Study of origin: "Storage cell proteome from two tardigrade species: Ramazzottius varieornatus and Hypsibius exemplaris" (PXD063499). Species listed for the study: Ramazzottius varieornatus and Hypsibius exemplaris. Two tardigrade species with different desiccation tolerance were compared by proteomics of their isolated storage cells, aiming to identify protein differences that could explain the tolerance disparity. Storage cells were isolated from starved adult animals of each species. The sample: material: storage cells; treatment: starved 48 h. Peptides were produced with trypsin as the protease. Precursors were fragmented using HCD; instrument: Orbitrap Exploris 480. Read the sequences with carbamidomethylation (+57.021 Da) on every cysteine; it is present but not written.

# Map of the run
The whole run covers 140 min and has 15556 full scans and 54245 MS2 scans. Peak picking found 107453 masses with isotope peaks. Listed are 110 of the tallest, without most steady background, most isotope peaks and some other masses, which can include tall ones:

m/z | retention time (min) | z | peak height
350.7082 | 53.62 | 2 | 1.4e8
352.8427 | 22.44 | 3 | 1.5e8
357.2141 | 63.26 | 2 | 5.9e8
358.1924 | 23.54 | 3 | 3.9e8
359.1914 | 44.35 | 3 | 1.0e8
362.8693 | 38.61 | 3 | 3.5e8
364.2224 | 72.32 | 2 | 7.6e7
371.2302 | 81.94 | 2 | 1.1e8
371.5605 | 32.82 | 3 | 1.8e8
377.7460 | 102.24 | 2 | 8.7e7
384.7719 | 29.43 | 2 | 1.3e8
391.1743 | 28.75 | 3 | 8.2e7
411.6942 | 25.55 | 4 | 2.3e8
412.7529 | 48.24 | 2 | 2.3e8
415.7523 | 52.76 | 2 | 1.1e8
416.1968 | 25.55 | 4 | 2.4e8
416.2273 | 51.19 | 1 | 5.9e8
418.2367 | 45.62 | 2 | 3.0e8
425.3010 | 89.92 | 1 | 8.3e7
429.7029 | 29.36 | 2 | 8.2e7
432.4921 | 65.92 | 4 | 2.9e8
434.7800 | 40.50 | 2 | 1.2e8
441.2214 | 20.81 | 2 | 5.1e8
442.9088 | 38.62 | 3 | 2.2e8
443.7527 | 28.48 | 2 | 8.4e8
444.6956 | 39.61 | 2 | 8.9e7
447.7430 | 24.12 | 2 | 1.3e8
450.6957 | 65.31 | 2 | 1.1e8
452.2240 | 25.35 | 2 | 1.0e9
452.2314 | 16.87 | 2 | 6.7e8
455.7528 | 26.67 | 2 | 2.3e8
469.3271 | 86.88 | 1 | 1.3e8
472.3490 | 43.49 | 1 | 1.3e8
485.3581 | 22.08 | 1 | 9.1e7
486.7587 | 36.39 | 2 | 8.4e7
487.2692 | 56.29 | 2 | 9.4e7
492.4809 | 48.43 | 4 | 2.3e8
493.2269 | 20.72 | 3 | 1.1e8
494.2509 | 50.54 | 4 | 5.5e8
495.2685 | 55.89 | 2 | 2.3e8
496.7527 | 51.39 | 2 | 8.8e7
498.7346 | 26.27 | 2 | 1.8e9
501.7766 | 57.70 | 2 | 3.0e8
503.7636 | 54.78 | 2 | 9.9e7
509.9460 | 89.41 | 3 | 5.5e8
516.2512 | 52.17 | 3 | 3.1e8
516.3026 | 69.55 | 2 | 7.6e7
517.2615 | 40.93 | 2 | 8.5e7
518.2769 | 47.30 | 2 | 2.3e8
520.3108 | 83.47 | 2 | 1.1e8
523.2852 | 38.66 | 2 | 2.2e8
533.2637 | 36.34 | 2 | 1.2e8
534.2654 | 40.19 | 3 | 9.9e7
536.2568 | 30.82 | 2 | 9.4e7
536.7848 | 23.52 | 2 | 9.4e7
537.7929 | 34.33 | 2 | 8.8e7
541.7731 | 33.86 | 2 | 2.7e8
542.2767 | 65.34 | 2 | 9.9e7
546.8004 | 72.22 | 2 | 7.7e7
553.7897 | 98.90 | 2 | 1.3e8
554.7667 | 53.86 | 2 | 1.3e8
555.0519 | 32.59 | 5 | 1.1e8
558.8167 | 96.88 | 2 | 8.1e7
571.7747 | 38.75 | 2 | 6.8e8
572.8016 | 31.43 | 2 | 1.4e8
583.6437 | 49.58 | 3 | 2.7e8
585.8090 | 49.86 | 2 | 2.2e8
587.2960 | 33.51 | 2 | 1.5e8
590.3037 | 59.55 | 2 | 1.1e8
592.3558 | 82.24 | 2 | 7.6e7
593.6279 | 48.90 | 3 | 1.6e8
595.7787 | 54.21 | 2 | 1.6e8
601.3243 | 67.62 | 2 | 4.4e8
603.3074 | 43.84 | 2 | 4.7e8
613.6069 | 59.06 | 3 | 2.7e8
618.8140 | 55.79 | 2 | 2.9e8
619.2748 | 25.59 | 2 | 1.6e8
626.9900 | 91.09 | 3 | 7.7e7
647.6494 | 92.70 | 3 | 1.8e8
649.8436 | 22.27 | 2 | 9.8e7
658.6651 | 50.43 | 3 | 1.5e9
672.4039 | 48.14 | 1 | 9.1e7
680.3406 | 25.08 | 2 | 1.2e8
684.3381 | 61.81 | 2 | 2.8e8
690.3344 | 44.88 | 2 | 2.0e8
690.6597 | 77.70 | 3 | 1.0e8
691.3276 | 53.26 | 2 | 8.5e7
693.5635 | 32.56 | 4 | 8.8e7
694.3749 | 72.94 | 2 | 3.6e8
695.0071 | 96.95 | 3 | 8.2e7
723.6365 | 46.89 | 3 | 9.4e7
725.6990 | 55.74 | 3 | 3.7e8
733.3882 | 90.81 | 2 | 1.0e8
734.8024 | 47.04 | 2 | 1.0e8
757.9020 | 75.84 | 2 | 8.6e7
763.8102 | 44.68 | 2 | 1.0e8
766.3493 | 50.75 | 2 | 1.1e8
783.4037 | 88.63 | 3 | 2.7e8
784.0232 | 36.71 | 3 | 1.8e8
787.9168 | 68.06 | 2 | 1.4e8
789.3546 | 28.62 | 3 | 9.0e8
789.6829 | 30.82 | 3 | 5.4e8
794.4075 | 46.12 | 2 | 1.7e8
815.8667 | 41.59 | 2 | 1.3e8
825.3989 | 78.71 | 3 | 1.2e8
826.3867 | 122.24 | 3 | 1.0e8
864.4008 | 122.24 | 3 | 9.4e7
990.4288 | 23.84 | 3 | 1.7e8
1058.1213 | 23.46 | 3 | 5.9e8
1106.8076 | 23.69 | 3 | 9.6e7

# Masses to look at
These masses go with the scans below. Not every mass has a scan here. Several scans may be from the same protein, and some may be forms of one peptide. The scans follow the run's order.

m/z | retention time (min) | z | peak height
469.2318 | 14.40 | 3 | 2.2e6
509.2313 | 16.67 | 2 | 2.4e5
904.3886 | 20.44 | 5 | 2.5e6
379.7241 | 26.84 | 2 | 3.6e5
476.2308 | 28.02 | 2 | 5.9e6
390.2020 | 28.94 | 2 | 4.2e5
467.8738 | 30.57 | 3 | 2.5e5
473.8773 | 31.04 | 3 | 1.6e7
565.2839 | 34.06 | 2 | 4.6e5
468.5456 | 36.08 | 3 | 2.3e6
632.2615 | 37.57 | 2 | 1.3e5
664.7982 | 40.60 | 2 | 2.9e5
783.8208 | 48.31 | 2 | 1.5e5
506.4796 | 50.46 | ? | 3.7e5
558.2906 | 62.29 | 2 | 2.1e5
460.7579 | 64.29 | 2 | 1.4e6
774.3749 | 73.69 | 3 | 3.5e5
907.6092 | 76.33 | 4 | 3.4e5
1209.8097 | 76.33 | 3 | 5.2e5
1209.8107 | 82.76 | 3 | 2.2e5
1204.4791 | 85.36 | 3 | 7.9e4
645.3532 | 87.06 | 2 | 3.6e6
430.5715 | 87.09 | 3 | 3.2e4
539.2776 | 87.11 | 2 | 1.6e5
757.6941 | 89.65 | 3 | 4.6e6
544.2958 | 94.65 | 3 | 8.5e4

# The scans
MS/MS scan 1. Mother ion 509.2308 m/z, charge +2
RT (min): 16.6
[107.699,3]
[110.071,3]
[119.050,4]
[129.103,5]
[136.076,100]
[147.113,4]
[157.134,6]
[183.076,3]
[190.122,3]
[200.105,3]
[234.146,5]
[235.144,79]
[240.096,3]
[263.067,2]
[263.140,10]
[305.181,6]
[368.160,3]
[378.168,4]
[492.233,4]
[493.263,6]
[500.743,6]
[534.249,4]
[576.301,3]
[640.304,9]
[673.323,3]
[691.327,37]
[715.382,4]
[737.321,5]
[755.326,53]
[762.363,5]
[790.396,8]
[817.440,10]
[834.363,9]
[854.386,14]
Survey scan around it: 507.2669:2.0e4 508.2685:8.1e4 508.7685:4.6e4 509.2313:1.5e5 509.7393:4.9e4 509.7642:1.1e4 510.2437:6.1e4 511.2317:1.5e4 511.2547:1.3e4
Peak annotations: {"147.11": "y1 +K", "234.15": "y2 +S", "305.18": "y3 +A", "493.26": "y5 +ST", "640.30": "y6 +M[Oxidation]", "755.33": "y7 +D", "854.39": "y8 +V", "263.14": "b2 +YV", "378.17": "b3 +D", "129.10": "y1-18", "576.30": "y6-64", "691.33": "y7-64", "737.32": "y7-18", "790.40": "y8-64", "235.14": "a2", "136.08": "immonium Y"}
Assignment: YVDM[Oxidation]STASK (99%)
Protein: Oligomycin sensitivity conferral protein (RvY_00947-1, A0A1D1UIK7)

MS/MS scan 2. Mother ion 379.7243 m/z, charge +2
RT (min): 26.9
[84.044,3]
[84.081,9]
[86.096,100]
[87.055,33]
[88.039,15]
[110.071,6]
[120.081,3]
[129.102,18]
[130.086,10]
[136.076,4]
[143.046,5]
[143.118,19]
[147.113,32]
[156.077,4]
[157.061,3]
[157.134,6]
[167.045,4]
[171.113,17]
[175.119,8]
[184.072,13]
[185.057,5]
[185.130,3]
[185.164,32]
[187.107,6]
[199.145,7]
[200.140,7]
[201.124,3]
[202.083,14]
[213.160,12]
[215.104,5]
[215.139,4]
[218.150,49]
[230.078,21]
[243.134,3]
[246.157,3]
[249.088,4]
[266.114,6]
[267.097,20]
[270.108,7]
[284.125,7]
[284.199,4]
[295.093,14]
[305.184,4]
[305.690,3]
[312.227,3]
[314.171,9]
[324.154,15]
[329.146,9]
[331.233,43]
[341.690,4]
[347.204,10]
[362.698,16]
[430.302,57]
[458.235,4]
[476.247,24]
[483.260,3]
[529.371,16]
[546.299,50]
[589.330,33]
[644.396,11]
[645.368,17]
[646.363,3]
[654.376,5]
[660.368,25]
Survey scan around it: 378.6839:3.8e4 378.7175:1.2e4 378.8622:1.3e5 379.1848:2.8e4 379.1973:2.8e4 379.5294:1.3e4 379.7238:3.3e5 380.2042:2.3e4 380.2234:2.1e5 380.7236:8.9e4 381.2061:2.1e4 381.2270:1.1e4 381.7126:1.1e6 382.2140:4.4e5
Peak annotations: {"147.11": "y1 +K", "218.15": "y2 +A", "331.23": "y3 +I", "430.30": "y4 +V", "529.37": "y5 +V", "644.40": "y6 +D", "230.08": "b2 +ND", "329.15": "b3 +V", "129.10": "y1-18", "130.09": "y1-17", "200.14": "y2-18", "201.12": "y2-17", "87.06": "a1", "202.08": "a2", "157.13": "internal IA-28", "185.13": "internal IA", "185.16": "internal VI-28", "187.11": "internal DV-28", "199.15": "internal VV", "213.16": "internal VI", "215.10": "internal DV", "284.20": "internal VIA", "312.23": "internal VVI", "314.17": "internal DVV", "84.08": "immonium K-17", "86.10": "immonium L/I", "88.04": "immonium D"}
Assignment: NDVVIAK (95%)
Protein: Protein disulfide-isomerase (RvY_09797-1, A0A1D1VIF5)

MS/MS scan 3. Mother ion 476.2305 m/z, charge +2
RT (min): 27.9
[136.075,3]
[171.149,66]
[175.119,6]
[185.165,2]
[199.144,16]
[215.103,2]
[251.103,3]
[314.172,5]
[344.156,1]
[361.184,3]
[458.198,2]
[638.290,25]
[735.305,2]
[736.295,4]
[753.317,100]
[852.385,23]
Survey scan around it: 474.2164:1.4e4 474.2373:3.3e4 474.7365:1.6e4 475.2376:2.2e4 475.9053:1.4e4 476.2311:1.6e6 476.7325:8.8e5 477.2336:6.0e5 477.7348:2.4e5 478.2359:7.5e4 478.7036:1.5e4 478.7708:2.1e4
Peak annotations: {"175.12": "y1 +R", "361.18": "y3 +GE", "638.29": "y5 +YN", "753.32": "y6 +D", "852.39": "y7 +V", "199.14": "b2 +VV", "314.17": "b3 +D", "344.16": "y3-17", "458.20": "y4-17", "735.31": "y6-18", "736.30": "y6-17", "171.15": "a2", "215.10": "internal VD", "136.08": "immonium Y"}
Assignment: VVDYNGER (99%)
Protein: Protein disulfide-isomerase (RvY_09797-1, A0A1D1VIF5)

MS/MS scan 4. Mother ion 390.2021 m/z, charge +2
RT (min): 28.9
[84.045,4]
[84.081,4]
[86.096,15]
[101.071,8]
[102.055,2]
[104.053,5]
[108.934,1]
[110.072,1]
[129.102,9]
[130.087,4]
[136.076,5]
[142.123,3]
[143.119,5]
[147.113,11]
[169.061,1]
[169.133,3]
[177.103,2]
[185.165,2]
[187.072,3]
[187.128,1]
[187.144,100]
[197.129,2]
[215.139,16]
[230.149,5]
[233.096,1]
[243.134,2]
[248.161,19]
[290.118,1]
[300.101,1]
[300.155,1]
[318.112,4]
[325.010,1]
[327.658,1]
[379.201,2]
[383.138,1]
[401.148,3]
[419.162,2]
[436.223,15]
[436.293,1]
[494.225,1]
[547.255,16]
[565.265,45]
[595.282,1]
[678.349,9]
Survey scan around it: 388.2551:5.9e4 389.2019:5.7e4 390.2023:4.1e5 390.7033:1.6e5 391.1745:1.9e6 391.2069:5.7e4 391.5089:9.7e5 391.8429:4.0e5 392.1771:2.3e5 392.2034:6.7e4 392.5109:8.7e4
Peak annotations: {"147.11": "y1 +K", "248.16": "y2 +T", "379.20": "y3 +M", "436.22": "y4 +G", "565.27": "y5 +E", "678.35": "y6 +L", "215.14": "b2 +TL", "129.10": "y1-18", "130.09": "y1-17", "230.15": "y2-18", "547.26": "y5-18", "197.13": "b2-18", "187.14": "a2", "169.06": "internal EG-18", "187.07": "internal EG", "233.10": "internal MT", "243.13": "internal LE", "290.12": "internal GMT", "300.10": "internal EGM-18", "300.16": "internal LEG", "318.11": "internal EGM", "419.16": "internal EGMT", "84.05": "immonium E-18", "84.08": "immonium K-17", "86.10": "immonium L/I", "102.06": "immonium E", "104.05": "immonium M"}
Assignment: TLEGMTK (98%)
Protein: Protein disulfide-isomerase (RvY_09797-1, A0A1D1VIF5)

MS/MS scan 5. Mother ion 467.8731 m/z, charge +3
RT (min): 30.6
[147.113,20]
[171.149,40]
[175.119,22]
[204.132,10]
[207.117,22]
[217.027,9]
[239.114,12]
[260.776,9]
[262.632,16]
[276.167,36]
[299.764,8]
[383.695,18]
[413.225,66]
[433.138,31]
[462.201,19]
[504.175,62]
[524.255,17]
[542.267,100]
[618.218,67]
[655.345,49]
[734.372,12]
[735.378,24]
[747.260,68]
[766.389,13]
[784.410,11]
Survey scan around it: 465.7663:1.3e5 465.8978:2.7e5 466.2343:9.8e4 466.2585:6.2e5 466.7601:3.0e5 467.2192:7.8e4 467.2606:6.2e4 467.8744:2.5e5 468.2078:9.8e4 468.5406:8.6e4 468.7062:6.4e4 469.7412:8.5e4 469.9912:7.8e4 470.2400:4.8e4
Peak annotations: {"175.12": "y1 +R", "276.17": "y2 +T", "413.23": "y3 +H", "207.12": "y3^2+", "542.27": "y4 +E", "655.35": "y5 +L", "766.39": "y6 +E[Dehydrated]", "383.70": "y6^2+", "747.26": "b7", "524.26": "y4-18", "262.63": "y4-18^2+", "433.14": "b4-18", "504.18": "b5-18", "618.22": "b6-18", "462.20": "prec-17^3+", "239.11": "internal HT"}
Assignment: M[Oxidation]DSTANE[Dehydrated]LEHTR (85%)
Protein: Protein disulfide-isomerase (RvY_09797-1, A0A1D1VIF5)

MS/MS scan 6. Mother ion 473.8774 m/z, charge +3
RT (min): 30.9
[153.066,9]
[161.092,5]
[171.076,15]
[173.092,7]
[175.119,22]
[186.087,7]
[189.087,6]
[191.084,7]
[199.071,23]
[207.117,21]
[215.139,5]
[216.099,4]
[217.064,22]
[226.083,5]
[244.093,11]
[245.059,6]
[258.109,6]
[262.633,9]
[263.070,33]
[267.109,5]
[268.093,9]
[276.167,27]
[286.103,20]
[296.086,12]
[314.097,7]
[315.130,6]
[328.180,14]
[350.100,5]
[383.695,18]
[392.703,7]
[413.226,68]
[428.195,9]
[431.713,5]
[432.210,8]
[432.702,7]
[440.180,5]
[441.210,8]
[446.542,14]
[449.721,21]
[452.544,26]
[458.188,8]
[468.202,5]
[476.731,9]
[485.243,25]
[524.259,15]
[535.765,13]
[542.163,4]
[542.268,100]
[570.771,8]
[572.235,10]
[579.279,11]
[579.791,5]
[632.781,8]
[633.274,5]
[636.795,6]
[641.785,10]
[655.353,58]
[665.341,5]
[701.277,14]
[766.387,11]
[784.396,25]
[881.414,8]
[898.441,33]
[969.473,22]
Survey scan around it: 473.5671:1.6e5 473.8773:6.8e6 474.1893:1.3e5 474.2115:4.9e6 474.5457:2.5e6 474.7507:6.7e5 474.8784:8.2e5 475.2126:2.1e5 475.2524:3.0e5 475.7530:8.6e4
Compared with scan 5, the neutral mass is about 18.01 Da heavier. Shared peaks include scan 5's y1, y2, y3, y3^2+, y4 and y5. Shifted by that mass, divided by the ion's charge: that scan's y6 to 784.40, y6^2+ to 392.70.
Peak annotations: {"175.12": "y1 +R", "276.17": "y2 +T", "413.23": "y3 +H", "207.12": "y3^2+", "542.27": "y4 +E", "655.35": "y5 +L", "328.18": "y5^2+", "784.40": "y6 +E", "392.70": "y6^2+", "898.44": "y7 +N", "449.72": "y7^2+", "969.47": "y8 +A", "485.24": "y8^2+", "535.77": "y9^2+ +T", "579.28": "y10^2+ +S", "636.80": "y11^2+ +D", "263.07": "b2 +M[Oxidation]D", "350.10": "b3 +S", "524.26": "y4-18", "262.63": "y4-18^2+", "766.39": "y6-18", "383.70": "y6-18^2+", "881.41": "y7-17", "441.21": "y7-17^2+", "476.73": "y8-17^2+", "570.77": "y10-17^2+", "199.07": "b2-64", "245.06": "b2-18", "286.10": "b3-64", "458.19": "b5-64", "572.24": "b6-64", "701.28": "b7-64", "452.54": "prec-64^3+", "468.20": "prec-17^3+", "161.09": "internal ST-28", "171.08": "internal ST-18", "173.09": "internal TA", "186.09": "internal AN", "189.09": "internal ST", "216.10": "internal NE-28", "226.08": "internal NE-18", "244.09": "internal NE", "267.11": "internal EH", "315.13": "internal ANE"}
Assignment: M[Oxidation]DSTANELEHTR (99%)
Protein: Protein disulfide-isomerase (RvY_09797-1, A0A1D1VIF5)

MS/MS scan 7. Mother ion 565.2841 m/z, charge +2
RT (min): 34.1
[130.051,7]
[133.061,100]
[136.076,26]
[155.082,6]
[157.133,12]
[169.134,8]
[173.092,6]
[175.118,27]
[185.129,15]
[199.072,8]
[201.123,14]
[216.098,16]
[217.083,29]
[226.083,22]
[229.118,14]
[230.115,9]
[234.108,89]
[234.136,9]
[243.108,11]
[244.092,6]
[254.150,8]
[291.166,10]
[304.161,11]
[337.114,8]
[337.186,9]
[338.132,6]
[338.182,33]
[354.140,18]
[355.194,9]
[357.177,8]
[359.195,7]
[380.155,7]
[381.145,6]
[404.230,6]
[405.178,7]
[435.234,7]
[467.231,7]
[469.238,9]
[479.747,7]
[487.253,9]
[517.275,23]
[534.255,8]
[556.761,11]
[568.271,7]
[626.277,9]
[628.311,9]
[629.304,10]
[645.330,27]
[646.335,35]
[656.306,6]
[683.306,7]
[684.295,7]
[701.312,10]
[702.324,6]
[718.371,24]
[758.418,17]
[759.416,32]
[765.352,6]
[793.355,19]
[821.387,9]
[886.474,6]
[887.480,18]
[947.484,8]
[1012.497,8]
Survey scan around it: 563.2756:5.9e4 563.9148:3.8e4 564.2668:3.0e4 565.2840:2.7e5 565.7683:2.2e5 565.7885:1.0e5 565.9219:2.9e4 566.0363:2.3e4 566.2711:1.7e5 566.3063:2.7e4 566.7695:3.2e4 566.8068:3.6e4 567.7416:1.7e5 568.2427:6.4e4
Peak annotations: {"175.12": "y1 +R", "304.16": "y2 +E", "517.28": "y4 +NV", "645.33": "y5 +Q", "758.42": "y6 +L", "886.47": "y7 +Q", "244.09": "b2 +EN", "628.31": "y5-17", "226.08": "b2-18", "354.14": "b3-18", "216.10": "a2"}
Assignment: ENQLQNVER (99%)
Protein: Oligomycin sensitivity conferral protein (RvY_00947-1, A0A1D1UIK7)

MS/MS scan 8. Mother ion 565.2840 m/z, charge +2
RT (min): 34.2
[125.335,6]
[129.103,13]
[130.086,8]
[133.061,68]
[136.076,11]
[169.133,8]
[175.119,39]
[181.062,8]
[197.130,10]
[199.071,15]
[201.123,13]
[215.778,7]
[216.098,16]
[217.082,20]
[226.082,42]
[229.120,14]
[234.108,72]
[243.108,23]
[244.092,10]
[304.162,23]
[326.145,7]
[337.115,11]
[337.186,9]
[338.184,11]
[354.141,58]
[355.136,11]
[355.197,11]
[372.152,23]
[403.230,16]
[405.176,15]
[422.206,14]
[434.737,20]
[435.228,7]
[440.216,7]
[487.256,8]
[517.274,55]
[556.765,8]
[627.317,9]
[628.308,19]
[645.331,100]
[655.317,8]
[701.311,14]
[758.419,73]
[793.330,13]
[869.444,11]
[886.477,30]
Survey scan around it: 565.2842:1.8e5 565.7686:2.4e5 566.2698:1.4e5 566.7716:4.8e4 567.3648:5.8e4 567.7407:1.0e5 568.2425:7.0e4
Same precursor as scan 7 and at about the same time. Recurring here: scan 7's b2, y1, y2, y4, y5, y6 and y7.
Peak annotations: {"175.12": "y1 +R", "304.16": "y2 +E", "403.23": "y3 +V", "517.27": "y4 +N", "645.33": "y5 +Q", "758.42": "y6 +L", "886.48": "y7 +Q", "244.09": "b2 +EN", "372.15": "b3 +Q", "627.32": "y5-18", "628.31": "y5-17", "869.44": "y7-17", "434.74": "y7-18^2+", "435.23": "y7-17^2+", "226.08": "b2-18", "354.14": "b3-18", "216.10": "a2", "556.77": "prec-17^2+", "201.12": "internal VE-28", "229.12": "internal VE", "243.11": "internal NQ"}
Assignment: ENQLQNVER (99%)
Protein: Oligomycin sensitivity conferral protein (RvY_00947-1, A0A1D1UIK7)

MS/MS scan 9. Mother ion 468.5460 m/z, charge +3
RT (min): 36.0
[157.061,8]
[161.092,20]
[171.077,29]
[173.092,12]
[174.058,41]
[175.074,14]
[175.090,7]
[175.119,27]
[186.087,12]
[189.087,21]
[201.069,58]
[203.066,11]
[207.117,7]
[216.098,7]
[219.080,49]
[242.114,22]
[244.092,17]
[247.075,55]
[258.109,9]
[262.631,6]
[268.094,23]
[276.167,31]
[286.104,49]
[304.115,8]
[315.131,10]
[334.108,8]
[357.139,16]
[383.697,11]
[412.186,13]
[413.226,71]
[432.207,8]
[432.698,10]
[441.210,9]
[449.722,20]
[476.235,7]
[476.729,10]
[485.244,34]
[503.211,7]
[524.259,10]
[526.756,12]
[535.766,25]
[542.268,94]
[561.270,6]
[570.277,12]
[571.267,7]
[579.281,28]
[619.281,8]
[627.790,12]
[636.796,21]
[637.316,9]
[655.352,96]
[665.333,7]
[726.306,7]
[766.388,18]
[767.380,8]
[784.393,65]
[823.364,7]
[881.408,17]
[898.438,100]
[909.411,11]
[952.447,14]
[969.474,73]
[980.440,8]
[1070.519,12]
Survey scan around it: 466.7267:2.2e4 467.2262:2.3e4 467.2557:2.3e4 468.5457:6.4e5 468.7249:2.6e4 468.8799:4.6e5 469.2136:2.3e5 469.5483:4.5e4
Compared with scan 6, the neutral mass is about 15.99 Da lighter. Recurring here: scan 6's y6, y7, y7^2+, y8, y8^2+, y9^2+, y10^2+ and y11^2+. Moved by the same mass: that scan's b2 to 247.08, b3 to 334.11.
Peak annotations: {"175.12": "y1 +R", "276.17": "y2 +T", "413.23": "y3 +H", "207.12": "y3^2+", "542.27": "y4 +E", "655.35": "y5 +L", "784.39": "y6 +E", "898.44": "y7 +N", "449.72": "y7^2+", "969.47": "y8 +A", "485.24": "y8^2+", "1070.52": "y9 +T", "535.77": "y9^2+", "579.28": "y10^2+ +S", "636.80": "y11^2+ +D", "247.08": "b2 +MD", "334.11": "b3 +S", "524.26": "y4-18", "262.63": "y4-18^2+", "766.39": "y6-18", "383.70": "y6-18^2+", "881.41": "y7-17", "441.21": "y7-17^2+", "952.45": "y8-17", "476.24": "y8-18^2+", "476.73": "y8-17^2+", "526.76": "y9-18^2+", "570.28": "y10-18^2+", "627.79": "y11-18^2+", "219.08": "a2", "161.09": "internal ST-28", "171.08": "internal ST-18", "173.09": "internal TA", "186.09": "internal AN", "189.09": "internal ST", "203.07": "internal DS", "216.10": "internal NE-28", "244.09": "internal NE", "286.10": "internal DST-18", "304.12": "internal DST", "315.13": "internal ANE"}
Assignment: MDSTANELEHTR (99%)
Protein: Protein disulfide-isomerase (RvY_09797-1, A0A1D1VIF5)

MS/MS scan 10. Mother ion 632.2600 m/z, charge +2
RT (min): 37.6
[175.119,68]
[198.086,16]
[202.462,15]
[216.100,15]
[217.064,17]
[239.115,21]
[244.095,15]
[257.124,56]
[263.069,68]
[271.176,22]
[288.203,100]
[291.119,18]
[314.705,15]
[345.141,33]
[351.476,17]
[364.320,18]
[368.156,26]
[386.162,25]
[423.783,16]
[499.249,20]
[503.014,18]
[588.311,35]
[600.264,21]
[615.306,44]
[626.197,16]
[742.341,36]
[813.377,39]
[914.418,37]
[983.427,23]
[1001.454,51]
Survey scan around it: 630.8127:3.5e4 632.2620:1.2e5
Compared with scan 6, this peptide measures about 156.10 Da lighter. Recurring here: scan 6's b2. Shifted by that mass: that scan's y3 to 257.12 (y2 here), y4 to 386.16 (y3 here), y5 to 499.25 (y4 here), y7 to 742.34 (y6 here), y8 to 813.38 (y7 here).
Peak annotations: {"257.12": "y2 +HT", "386.16": "y3 +E", "499.25": "y4 +L", "742.34": "y6 +NE", "813.38": "y7 +A", "914.42": "y8 +T", "1001.45": "y9 +S", "263.07": "b2 +M[Oxidation]D", "239.12": "y2-18", "368.16": "y3-18", "983.43": "y9-18", "600.26": "prec-64^2+", "244.10": "internal NE"}
Assignment: M[Oxidation]DSTANELEHT (99%)
Protein: Protein disulfide-isomerase (RvY_09797-1, A0A1D1VIF5)

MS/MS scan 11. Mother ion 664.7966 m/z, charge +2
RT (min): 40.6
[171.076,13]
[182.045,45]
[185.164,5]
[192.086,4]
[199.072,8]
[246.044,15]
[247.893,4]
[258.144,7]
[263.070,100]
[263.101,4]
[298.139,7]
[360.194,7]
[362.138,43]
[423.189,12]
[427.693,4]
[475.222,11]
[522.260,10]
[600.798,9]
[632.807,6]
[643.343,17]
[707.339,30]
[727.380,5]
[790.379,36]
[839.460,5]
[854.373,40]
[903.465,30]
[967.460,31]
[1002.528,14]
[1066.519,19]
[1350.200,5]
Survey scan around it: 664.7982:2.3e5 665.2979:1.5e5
Peak annotations: {"854.37": "y7", "427.69": "y7^2+", "967.46": "y8 +L", "1066.52": "y9 +V", "263.07": "b2 +DM[Oxidation]", "362.14": "b3 +V", "475.22": "b4 +L", "258.14": "y2-18", "199.07": "b2-64", "298.14": "b3-64", "360.19": "internal M[Oxidation]VL"}
Assignment: DM[Oxidation]VLMGQVM[Dioxidation]EK (20%); DM[Oxidation]VLM[Dioxidation]GQVMEK (20%)
The site of the modification is ambiguous.
Protein: Oligomycin sensitivity conferral protein (RvY_00947-1, A0A1D1UIK7), if the peptide is right

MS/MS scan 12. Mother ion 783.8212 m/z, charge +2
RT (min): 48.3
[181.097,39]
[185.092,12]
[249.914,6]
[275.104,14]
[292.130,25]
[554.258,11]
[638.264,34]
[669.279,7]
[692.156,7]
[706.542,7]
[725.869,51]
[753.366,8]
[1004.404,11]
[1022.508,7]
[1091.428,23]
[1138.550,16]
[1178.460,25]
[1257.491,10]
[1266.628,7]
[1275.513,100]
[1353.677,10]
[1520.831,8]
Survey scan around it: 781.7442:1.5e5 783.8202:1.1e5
Peak annotations: {"554.26": "y4", "669.28": "y5 +D", "1004.40": "y8 +GYD", "1091.43": "y9 +S", "1178.46": "y10 +S", "1275.51": "y11 +P", "638.26": "y11^2+", "292.13": "b2 +YQ", "275.10": "b2-17", "185.09": "internal PS"}
Assignment: YQPSSGYDDYSER (99%)
Protein: Uncharacterized protein (RvY_04133-1, A0A1D1UTZ0)

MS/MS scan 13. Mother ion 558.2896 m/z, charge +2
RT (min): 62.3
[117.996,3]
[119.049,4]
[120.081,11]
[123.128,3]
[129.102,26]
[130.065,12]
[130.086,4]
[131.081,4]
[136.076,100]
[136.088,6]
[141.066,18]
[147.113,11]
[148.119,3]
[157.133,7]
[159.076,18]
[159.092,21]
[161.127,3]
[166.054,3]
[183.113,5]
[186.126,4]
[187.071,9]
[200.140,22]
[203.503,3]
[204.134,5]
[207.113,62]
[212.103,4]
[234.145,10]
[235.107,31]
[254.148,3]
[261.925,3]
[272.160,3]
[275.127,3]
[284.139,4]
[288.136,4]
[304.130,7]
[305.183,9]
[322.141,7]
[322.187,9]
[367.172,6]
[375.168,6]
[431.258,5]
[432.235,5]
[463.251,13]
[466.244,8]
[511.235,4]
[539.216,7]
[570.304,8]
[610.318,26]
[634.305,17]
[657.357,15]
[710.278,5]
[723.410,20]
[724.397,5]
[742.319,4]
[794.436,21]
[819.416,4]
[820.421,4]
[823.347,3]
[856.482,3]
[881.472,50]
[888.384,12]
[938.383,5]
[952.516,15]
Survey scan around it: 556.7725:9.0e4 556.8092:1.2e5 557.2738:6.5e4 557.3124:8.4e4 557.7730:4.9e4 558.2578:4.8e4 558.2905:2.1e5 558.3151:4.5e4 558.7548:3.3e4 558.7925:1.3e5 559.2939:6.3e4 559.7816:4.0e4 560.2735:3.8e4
Peak annotations: {"147.11": "y1 +K", "234.15": "y2 +S", "305.18": "y3 +A", "463.25": "y5 +SA", "610.32": "y6 +F", "723.41": "y7 +L", "794.44": "y8 +A", "881.47": "y9 +S", "952.52": "y10 +A", "235.11": "b2 +YA", "322.14": "b3 +S", "129.10": "y1-18", "130.09": "y1-17", "432.24": "y9-18^2+", "304.13": "b3-18", "375.17": "b4-18", "207.11": "a2", "131.08": "internal AS-28", "141.07": "internal AS-18", "159.08": "internal AS", "254.15": "internal SAL-18", "272.16": "internal SAL", "120.08": "immonium F", "136.08": "immonium Y"}
Assignment: YASALFSAASK (99%)
Protein: Oligomycin sensitivity conferral protein (RvY_00947-1, A0A1D1UIK7)

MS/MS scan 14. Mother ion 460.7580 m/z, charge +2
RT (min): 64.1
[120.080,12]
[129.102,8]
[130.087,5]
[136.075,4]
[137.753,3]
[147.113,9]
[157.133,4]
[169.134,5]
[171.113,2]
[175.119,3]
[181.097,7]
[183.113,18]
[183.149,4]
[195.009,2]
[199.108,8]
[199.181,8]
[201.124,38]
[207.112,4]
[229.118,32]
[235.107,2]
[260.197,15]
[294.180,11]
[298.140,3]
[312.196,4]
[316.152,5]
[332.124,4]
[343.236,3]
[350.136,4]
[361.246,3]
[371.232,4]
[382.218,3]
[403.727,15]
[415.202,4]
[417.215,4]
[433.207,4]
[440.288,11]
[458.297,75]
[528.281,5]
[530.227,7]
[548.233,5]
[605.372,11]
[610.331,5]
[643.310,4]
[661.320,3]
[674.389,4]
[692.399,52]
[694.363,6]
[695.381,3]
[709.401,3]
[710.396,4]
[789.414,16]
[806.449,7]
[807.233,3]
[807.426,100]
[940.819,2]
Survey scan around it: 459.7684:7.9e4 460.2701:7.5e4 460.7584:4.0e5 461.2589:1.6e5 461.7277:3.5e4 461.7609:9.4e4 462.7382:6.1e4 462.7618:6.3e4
Peak annotations: {"147.11": "y1 +K", "260.20": "y2 +I", "361.25": "y3 +T", "458.30": "y4 +P", "605.37": "y5 +F", "692.40": "y6 +S", "807.43": "y7 +D", "229.12": "b2 +ID", "316.15": "b3 +S", "661.32": "b6 +FPT", "129.10": "y1-18", "130.09": "y1-17", "343.24": "y3-18", "440.29": "y4-18", "294.18": "y5-18^2+", "674.39": "y6-18", "789.41": "y7-18", "298.14": "b3-18", "643.31": "b6-18", "201.12": "a2", "171.11": "internal PT-28", "181.10": "internal PT-18", "199.11": "internal PT", "207.11": "internal SF-28", "235.11": "internal SF", "332.12": "internal DSF-18", "350.14": "internal DSF", "433.21": "internal SFPT", "120.08": "immonium F"}
Assignment: IDSFPTIK (99%)
Protein: Protein disulfide-isomerase (RvY_09797-1, A0A1D1VIF5)

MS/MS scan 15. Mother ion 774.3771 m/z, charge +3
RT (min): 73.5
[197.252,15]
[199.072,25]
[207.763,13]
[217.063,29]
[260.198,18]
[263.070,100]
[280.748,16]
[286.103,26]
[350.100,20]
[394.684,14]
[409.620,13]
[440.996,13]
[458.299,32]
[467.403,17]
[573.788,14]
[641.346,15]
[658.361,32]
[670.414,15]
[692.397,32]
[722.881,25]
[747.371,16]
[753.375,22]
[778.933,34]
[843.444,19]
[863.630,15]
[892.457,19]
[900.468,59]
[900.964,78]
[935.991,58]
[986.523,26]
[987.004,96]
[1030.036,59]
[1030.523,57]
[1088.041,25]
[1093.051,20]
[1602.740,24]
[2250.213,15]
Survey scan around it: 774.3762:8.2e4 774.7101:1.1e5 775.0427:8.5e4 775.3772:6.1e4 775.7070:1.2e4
Compared with scan 6, the neutral mass is about 901.50 Da heavier. Shared peaks include scan 6's b2 and b3. Shifted by that mass, divided by the ion's charge: scan 6's y5^2+ to 778.93 (y13^2+ here), y6^2+ to 843.44 (y14^2+ here), y7^2+ to 900.47 (y15^2+ here), y8^2+ to 935.99 (y16^2+ here), y9^2+ to 986.52 (y17^2+ here).
Peak annotations: {"260.20": "y2 +IK", "458.30": "y4 +PT", "692.40": "y6 +SF", "778.93": "y13^2+", "843.44": "y14^2+ +E", "900.47": "y15^2+ +N", "935.99": "y16^2+ +A", "986.52": "y17^2+ +T", "1030.04": "y18^2+ +S", "263.07": "b2 +M[Oxidation]D", "350.10": "b3 +S", "199.07": "b2-64", "286.10": "b3-64", "900.96": "y15^2+ iso1"}
Assignment: M[Oxidation]DSTANELEHTRIDSFPTIK (90%)
Protein: Protein disulfide-isomerase (RvY_09797-1, A0A1D1VIF5)

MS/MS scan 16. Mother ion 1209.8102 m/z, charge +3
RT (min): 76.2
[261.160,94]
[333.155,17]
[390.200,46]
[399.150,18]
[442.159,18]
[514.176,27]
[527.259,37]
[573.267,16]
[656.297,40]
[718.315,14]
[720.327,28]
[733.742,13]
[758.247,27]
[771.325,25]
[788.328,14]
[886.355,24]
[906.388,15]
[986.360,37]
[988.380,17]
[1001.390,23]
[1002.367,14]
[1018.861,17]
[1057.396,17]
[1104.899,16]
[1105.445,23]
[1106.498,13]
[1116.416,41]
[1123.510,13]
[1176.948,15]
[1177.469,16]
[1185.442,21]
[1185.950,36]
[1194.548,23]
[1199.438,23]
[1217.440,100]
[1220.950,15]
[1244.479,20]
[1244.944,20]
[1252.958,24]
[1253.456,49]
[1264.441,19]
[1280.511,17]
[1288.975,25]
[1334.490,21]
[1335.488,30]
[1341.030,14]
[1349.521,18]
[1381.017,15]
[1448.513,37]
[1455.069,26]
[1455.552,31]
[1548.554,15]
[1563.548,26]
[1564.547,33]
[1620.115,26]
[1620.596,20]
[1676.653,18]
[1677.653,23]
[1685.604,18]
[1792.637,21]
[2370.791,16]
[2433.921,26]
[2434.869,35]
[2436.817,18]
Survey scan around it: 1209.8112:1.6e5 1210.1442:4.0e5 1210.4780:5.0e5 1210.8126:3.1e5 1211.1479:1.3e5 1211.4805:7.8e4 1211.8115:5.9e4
Peak annotations: {"527.26": "y4", "656.30": "y5 +E", "771.33": "y6 +D", "886.36": "y7 +D", "1001.39": "y8 +D", "1116.42": "y9 +D", "1334.49": "y11 +AM[Oxidation]", "1448.51": "y12 +N", "1563.55": "y13 +D", "1676.65": "y14 +L", "2433.92": "y21", "1217.44": "y21^2+", "1252.96": "y22^2+ +A", "1381.02": "y25^2+ +GQA", "261.16": "b2 +FL", "390.20": "b3 +E", "720.33": "b7", "1123.51": "b11", "1194.55": "b12 +A", "1185.44": "y21-64^2+", "573.27": "b6-18", "906.39": "b9-18", "1106.50": "b11-17", "333.16": "internal FGQ", "399.15": "internal PEGD", "514.18": "internal PEGDD", "1185.95": "y21-64^2+ iso1", "1253.46": "y22^2+ iso1", "1335.49": "y11 iso1", "1564.55": "y13 iso1", "1677.65": "y14 iso1"}
Assignment: FLESGGEFGQAAPEGDDEDLDNAM[Oxidation]DDDDEHENK (98%)
Protein: Protein disulfide-isomerase (RvY_09797-1, A0A1D1VIF5)

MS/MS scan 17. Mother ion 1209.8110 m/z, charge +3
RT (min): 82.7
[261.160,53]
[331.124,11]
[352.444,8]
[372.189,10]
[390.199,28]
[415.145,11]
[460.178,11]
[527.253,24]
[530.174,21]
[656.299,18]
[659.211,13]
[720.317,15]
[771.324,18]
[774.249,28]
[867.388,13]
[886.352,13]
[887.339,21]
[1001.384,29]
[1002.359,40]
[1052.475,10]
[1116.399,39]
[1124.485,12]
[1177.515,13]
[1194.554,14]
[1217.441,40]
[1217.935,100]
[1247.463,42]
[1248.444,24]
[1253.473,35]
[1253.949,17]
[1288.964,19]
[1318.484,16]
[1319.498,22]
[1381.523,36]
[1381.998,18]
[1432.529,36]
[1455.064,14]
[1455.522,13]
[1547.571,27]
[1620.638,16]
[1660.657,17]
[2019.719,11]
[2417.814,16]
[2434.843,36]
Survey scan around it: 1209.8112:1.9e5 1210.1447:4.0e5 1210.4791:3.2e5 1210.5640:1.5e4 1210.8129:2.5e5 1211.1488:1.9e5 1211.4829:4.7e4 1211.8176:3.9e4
Same precursor as scan 16, but 6 min later. A modification may sit on another residue here, which would move the fragments between the two sites. Shared peaks include that scan's b12, y4, y5, y6, y7, y8, y9 and y21^2+.
Peak annotations: {"527.25": "y4", "656.30": "y5 +E", "771.32": "y6 +D", "886.35": "y7 +D", "1001.38": "y8 +D", "1116.40": "y9 +D", "1247.46": "y10 +M", "1318.48": "y11 +A", "1432.53": "y12 +N", "1547.57": "y13 +D", "1660.66": "y14 +L", "2019.72": "y17 +DED", "1217.44": "y21^2+", "261.16": "b2 +FL", "390.20": "b3 +E", "720.32": "b7", "867.39": "b8 +F", "1052.48": "b10 +GQ", "1194.55": "b12 +AA", "372.19": "b3-18", "1177.52": "b12-17", "331.12": "internal ESGG", "415.15": "internal P[Oxidation]EGD", "530.17": "internal P[Oxidation]EGDD", "659.21": "internal P[Oxidation]EGDDE", "1217.94": "y21^2+ iso1", "1319.50": "y11 iso1"}
Assignment: FLESGGEFGQAAP[Oxidation]EGDDEDLDNAMDDDDEHENK (80%); FLESGGEFGQAAPEGDDEDLDNAM[Oxidation]DDDDEHENK (20%)
The site of the modification is ambiguous.
Protein: Protein disulfide-isomerase (RvY_09797-1, A0A1D1VIF5)

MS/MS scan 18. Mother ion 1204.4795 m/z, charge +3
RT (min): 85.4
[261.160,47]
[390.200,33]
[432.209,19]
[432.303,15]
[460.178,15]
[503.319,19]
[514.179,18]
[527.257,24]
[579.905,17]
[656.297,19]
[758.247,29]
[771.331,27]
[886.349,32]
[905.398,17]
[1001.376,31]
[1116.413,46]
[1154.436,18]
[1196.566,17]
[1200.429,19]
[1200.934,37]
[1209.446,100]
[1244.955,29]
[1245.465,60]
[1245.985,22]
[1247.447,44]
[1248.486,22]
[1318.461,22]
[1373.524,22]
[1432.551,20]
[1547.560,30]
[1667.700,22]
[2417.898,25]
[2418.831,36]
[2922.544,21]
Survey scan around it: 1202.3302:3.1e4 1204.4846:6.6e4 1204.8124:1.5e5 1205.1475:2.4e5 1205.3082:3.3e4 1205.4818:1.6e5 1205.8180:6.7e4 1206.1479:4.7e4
Relative to scan 16, the neutral mass is about 15.99 Da lighter. Recurring here: scan 16's b2, b3, y4, y5, y6, y7, y8 and y9. Moved by the same mass, divided by the ion's charge: scan 16's y12 to 1432.55, y13 to 1547.56, y21 to 2417.90, y21^2+ to 1209.45, y22^2+ to 1244.96.
Peak annotations: {"527.26": "y4", "656.30": "y5 +E", "771.33": "y6 +D", "886.35": "y7 +D", "1001.38": "y8 +D", "1116.41": "y9 +D", "1247.45": "y10 +M", "1318.46": "y11 +A", "1432.55": "y12 +N", "1547.56": "y13 +D", "2417.90": "y21", "1209.45": "y21^2+", "1244.96": "y22^2+ +A", "261.16": "b2 +FL", "390.20": "b3 +E", "1200.43": "y21-18^2+", "1200.93": "y21-17^2+", "514.18": "internal PEGDD", "1245.47": "y22^2+ iso1"}
Assignment: FLESGGEFGQAAPEGDDEDLDNAMDDDDEHENK (90%)
Protein: Protein disulfide-isomerase (RvY_09797-1, A0A1D1VIF5)

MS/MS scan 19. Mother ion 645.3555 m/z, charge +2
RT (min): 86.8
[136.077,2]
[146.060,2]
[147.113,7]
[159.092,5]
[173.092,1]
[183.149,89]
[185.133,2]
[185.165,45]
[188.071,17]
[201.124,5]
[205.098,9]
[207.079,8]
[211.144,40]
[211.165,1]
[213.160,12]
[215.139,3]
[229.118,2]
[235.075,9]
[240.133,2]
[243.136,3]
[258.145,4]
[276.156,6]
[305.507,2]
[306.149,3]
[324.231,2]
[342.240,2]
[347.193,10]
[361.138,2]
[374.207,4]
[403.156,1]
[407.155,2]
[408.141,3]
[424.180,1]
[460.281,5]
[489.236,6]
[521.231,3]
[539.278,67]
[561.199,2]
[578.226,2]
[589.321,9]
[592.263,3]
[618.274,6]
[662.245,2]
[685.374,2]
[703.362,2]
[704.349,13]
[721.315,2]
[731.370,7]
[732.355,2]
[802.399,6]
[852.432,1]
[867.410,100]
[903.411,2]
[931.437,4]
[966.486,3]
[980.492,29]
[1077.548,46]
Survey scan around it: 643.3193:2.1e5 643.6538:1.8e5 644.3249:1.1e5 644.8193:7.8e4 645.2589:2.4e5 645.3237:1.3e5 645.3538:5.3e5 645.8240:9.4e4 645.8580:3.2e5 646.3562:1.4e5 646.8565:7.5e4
Peak annotations: {"147.11": "y1 +K", "276.16": "y2 +E", "347.19": "y3 +A", "460.28": "y4 +L", "589.32": "y5 +E", "704.35": "y6 +D", "867.41": "y7 +Y", "980.49": "y8 +I", "1077.55": "y9 +P", "539.28": "y9^2+", "213.16": "b2 +LV", "258.15": "y2-18", "185.17": "a2", "183.15": "internal PI-28", "211.14": "internal PI", "215.14": "internal EL-28", "243.14": "internal EL", "374.21": "internal PIY", "408.14": "internal YDE", "489.24": "internal PIYD", "618.27": "internal PIYDE", "136.08": "immonium Y"}
Assignment: LVPIYDELAEK (99%)
Protein: Protein disulfide-isomerase (RvY_09797-1, A0A1D1VIF5)

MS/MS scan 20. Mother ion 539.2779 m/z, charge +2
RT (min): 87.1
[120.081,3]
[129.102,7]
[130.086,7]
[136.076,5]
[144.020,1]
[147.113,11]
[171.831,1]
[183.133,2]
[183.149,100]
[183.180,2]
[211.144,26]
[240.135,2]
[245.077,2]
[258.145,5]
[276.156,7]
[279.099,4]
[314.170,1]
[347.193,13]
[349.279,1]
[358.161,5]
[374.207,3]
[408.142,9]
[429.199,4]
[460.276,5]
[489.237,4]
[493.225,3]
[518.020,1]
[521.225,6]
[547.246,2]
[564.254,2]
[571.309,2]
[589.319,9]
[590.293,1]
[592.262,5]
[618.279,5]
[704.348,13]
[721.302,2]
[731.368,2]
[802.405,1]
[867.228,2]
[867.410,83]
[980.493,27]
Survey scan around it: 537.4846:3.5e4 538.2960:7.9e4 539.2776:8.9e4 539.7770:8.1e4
Relative to scan 19, this peptide measures about 212.16 Da lighter. Shared peaks include that scan's y1, y2, y3, y4, y5, y6, y7 and y8.
Peak annotations: {"147.11": "y1 +K", "276.16": "y2 +E", "347.19": "y3 +A", "460.28": "y4 +L", "589.32": "y5 +E", "704.35": "y6 +D", "867.41": "y7 +Y", "980.49": "y8 +I", "211.14": "b2 +PI", "374.21": "b3 +Y", "489.24": "b4 +D", "618.28": "b5 +E", "731.37": "b6 +L", "802.41": "b7 +A", "129.10": "y1-18", "130.09": "y1-17", "258.15": "y2-18", "571.31": "y5-18", "183.15": "a2", "245.08": "internal DE", "279.10": "internal YD", "314.17": "internal ELA", "358.16": "internal DEL", "408.14": "internal YDE", "429.20": "internal DELA", "521.23": "internal IYDE", "136.08": "immonium Y"}
Assignment: PIYDELAEK (99%)
Protein: Protein disulfide-isomerase (RvY_09797-1, A0A1D1VIF5)

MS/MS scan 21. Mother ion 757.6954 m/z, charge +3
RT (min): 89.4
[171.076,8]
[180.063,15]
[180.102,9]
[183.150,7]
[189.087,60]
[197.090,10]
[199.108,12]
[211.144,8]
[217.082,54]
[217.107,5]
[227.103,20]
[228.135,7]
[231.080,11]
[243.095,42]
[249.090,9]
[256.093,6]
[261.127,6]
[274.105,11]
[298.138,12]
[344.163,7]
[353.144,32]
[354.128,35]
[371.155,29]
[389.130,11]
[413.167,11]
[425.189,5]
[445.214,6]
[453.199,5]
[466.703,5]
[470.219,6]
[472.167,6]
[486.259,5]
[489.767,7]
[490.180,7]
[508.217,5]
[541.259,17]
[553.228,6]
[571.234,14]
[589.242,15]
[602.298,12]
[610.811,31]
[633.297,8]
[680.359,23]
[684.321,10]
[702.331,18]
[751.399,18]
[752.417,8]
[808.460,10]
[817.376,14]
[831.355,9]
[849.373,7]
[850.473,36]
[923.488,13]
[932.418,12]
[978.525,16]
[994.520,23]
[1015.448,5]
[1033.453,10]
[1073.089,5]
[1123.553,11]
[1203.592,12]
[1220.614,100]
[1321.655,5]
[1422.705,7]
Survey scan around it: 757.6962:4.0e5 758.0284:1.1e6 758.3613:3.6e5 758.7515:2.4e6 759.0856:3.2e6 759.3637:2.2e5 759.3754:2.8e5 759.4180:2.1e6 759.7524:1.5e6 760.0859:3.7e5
Peak annotations: nothing assigned
Assignment: unknown

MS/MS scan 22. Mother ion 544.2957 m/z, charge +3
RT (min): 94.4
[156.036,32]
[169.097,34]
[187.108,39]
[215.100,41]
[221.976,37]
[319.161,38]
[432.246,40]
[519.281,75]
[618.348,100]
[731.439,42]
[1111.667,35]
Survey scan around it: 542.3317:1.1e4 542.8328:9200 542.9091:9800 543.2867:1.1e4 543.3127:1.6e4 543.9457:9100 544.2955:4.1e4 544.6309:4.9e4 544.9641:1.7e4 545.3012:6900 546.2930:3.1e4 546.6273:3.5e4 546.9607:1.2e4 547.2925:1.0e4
Peak annotations: {"319.16": "y3 +GDK", "432.25": "y4 +I", "519.28": "y5 +S", "618.35": "y6 +V", "731.44": "y7 +I", "215.10": "b2 +VD", "187.11": "a2"}
Assignment: VDPTIIGGM[Oxidation]IVSIGDK (90%)
Protein: Oligomycin sensitivity conferral protein (RvY_00947-1, A0A1D1UIK7)

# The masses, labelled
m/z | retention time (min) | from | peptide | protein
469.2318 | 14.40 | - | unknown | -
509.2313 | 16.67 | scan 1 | YVDM[Oxidation]STASK | Oligomycin sensitivity conferral protein (A0A1D1UIK7)
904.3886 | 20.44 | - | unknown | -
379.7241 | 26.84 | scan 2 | NDVVIAK | Protein disulfide-isomerase (A0A1D1VIF5)
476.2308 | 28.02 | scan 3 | VVDYNGER | Protein disulfide-isomerase (A0A1D1VIF5)
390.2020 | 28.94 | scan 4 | TLEGMTK | Protein disulfide-isomerase (A0A1D1VIF5)
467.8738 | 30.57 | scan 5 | M[Oxidation]DSTANE[Dehydrated]LEHTR | Protein disulfide-isomerase (A0A1D1VIF5)
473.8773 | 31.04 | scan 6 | M[Oxidation]DSTANELEHTR | Protein disulfide-isomerase (A0A1D1VIF5)
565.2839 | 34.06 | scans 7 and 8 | ENQLQNVER | Oligomycin sensitivity conferral protein (A0A1D1UIK7)
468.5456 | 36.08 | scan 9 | MDSTANELEHTR | Protein disulfide-isomerase (A0A1D1VIF5)
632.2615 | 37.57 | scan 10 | M[Oxidation]DSTANELEHT | Protein disulfide-isomerase (A0A1D1VIF5)
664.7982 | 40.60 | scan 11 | DM[Oxidation]VLMGQVM[Dioxidation]EK (only a guess) | Oligomycin sensitivity conferral protein (A0A1D1UIK7), if the peptide is right
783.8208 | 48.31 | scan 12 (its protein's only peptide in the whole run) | YQPSSGYDDYSER | Uncharacterized protein (A0A1D1UTZ0) (rests on one peptide)
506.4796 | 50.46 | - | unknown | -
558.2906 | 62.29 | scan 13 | YASALFSAASK | Oligomycin sensitivity conferral protein (A0A1D1UIK7)
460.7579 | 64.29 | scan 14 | IDSFPTIK | Protein disulfide-isomerase (A0A1D1VIF5)
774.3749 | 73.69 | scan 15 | M[Oxidation]DSTANELEHTRIDSFPTIK | Protein disulfide-isomerase (A0A1D1VIF5)
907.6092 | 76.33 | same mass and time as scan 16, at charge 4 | FLESGGEFGQAAPEGDDEDLDNAM[Oxidation]DDDDEHENK | Protein disulfide-isomerase (A0A1D1VIF5)
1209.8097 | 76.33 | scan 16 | FLESGGEFGQAAPEGDDEDLDNAM[Oxidation]DDDDEHENK | Protein disulfide-isomerase (A0A1D1VIF5)
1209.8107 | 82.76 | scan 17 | FLESGGEFGQAAP[Oxidation]EGDDEDLDNAMDDDDEHENK (site uncertain) | Protein disulfide-isomerase (A0A1D1VIF5)
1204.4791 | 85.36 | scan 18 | FLESGGEFGQAAPEGDDEDLDNAMDDDDEHENK | Protein disulfide-isomerase (A0A1D1VIF5)
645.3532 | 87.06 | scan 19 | LVPIYDELAEK | Protein disulfide-isomerase (A0A1D1VIF5)
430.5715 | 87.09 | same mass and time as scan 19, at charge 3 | LVPIYDELAEK | Protein disulfide-isomerase (A0A1D1VIF5)
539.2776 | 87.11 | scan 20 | PIYDELAEK | Protein disulfide-isomerase (A0A1D1VIF5)
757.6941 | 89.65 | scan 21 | unknown | -
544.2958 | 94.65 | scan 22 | VDPTIIGGM[Oxidation]IVSIGDK | Oligomycin sensitivity conferral protein (A0A1D1UIK7)

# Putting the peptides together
- Scans 1, 7, 8, 13 and 22: 4 peptides of Oligomycin sensitivity conferral protein (RvY_00947-1, A0A1D1UIK7). These scans cover residues 48-67 and 185-209 of its 221 residues. Scan 11 may belong here too.
- Scans 2, 3, 4, 5, 6, 9, 10, 14, 15, 16, 17, 18, 19 and 20: 10 peptides of Protein disulfide-isomerase (RvY_09797-1, A0A1D1VIF5). These scans cover residues 404-414, 419-445 and 454-501 of its 507 residues.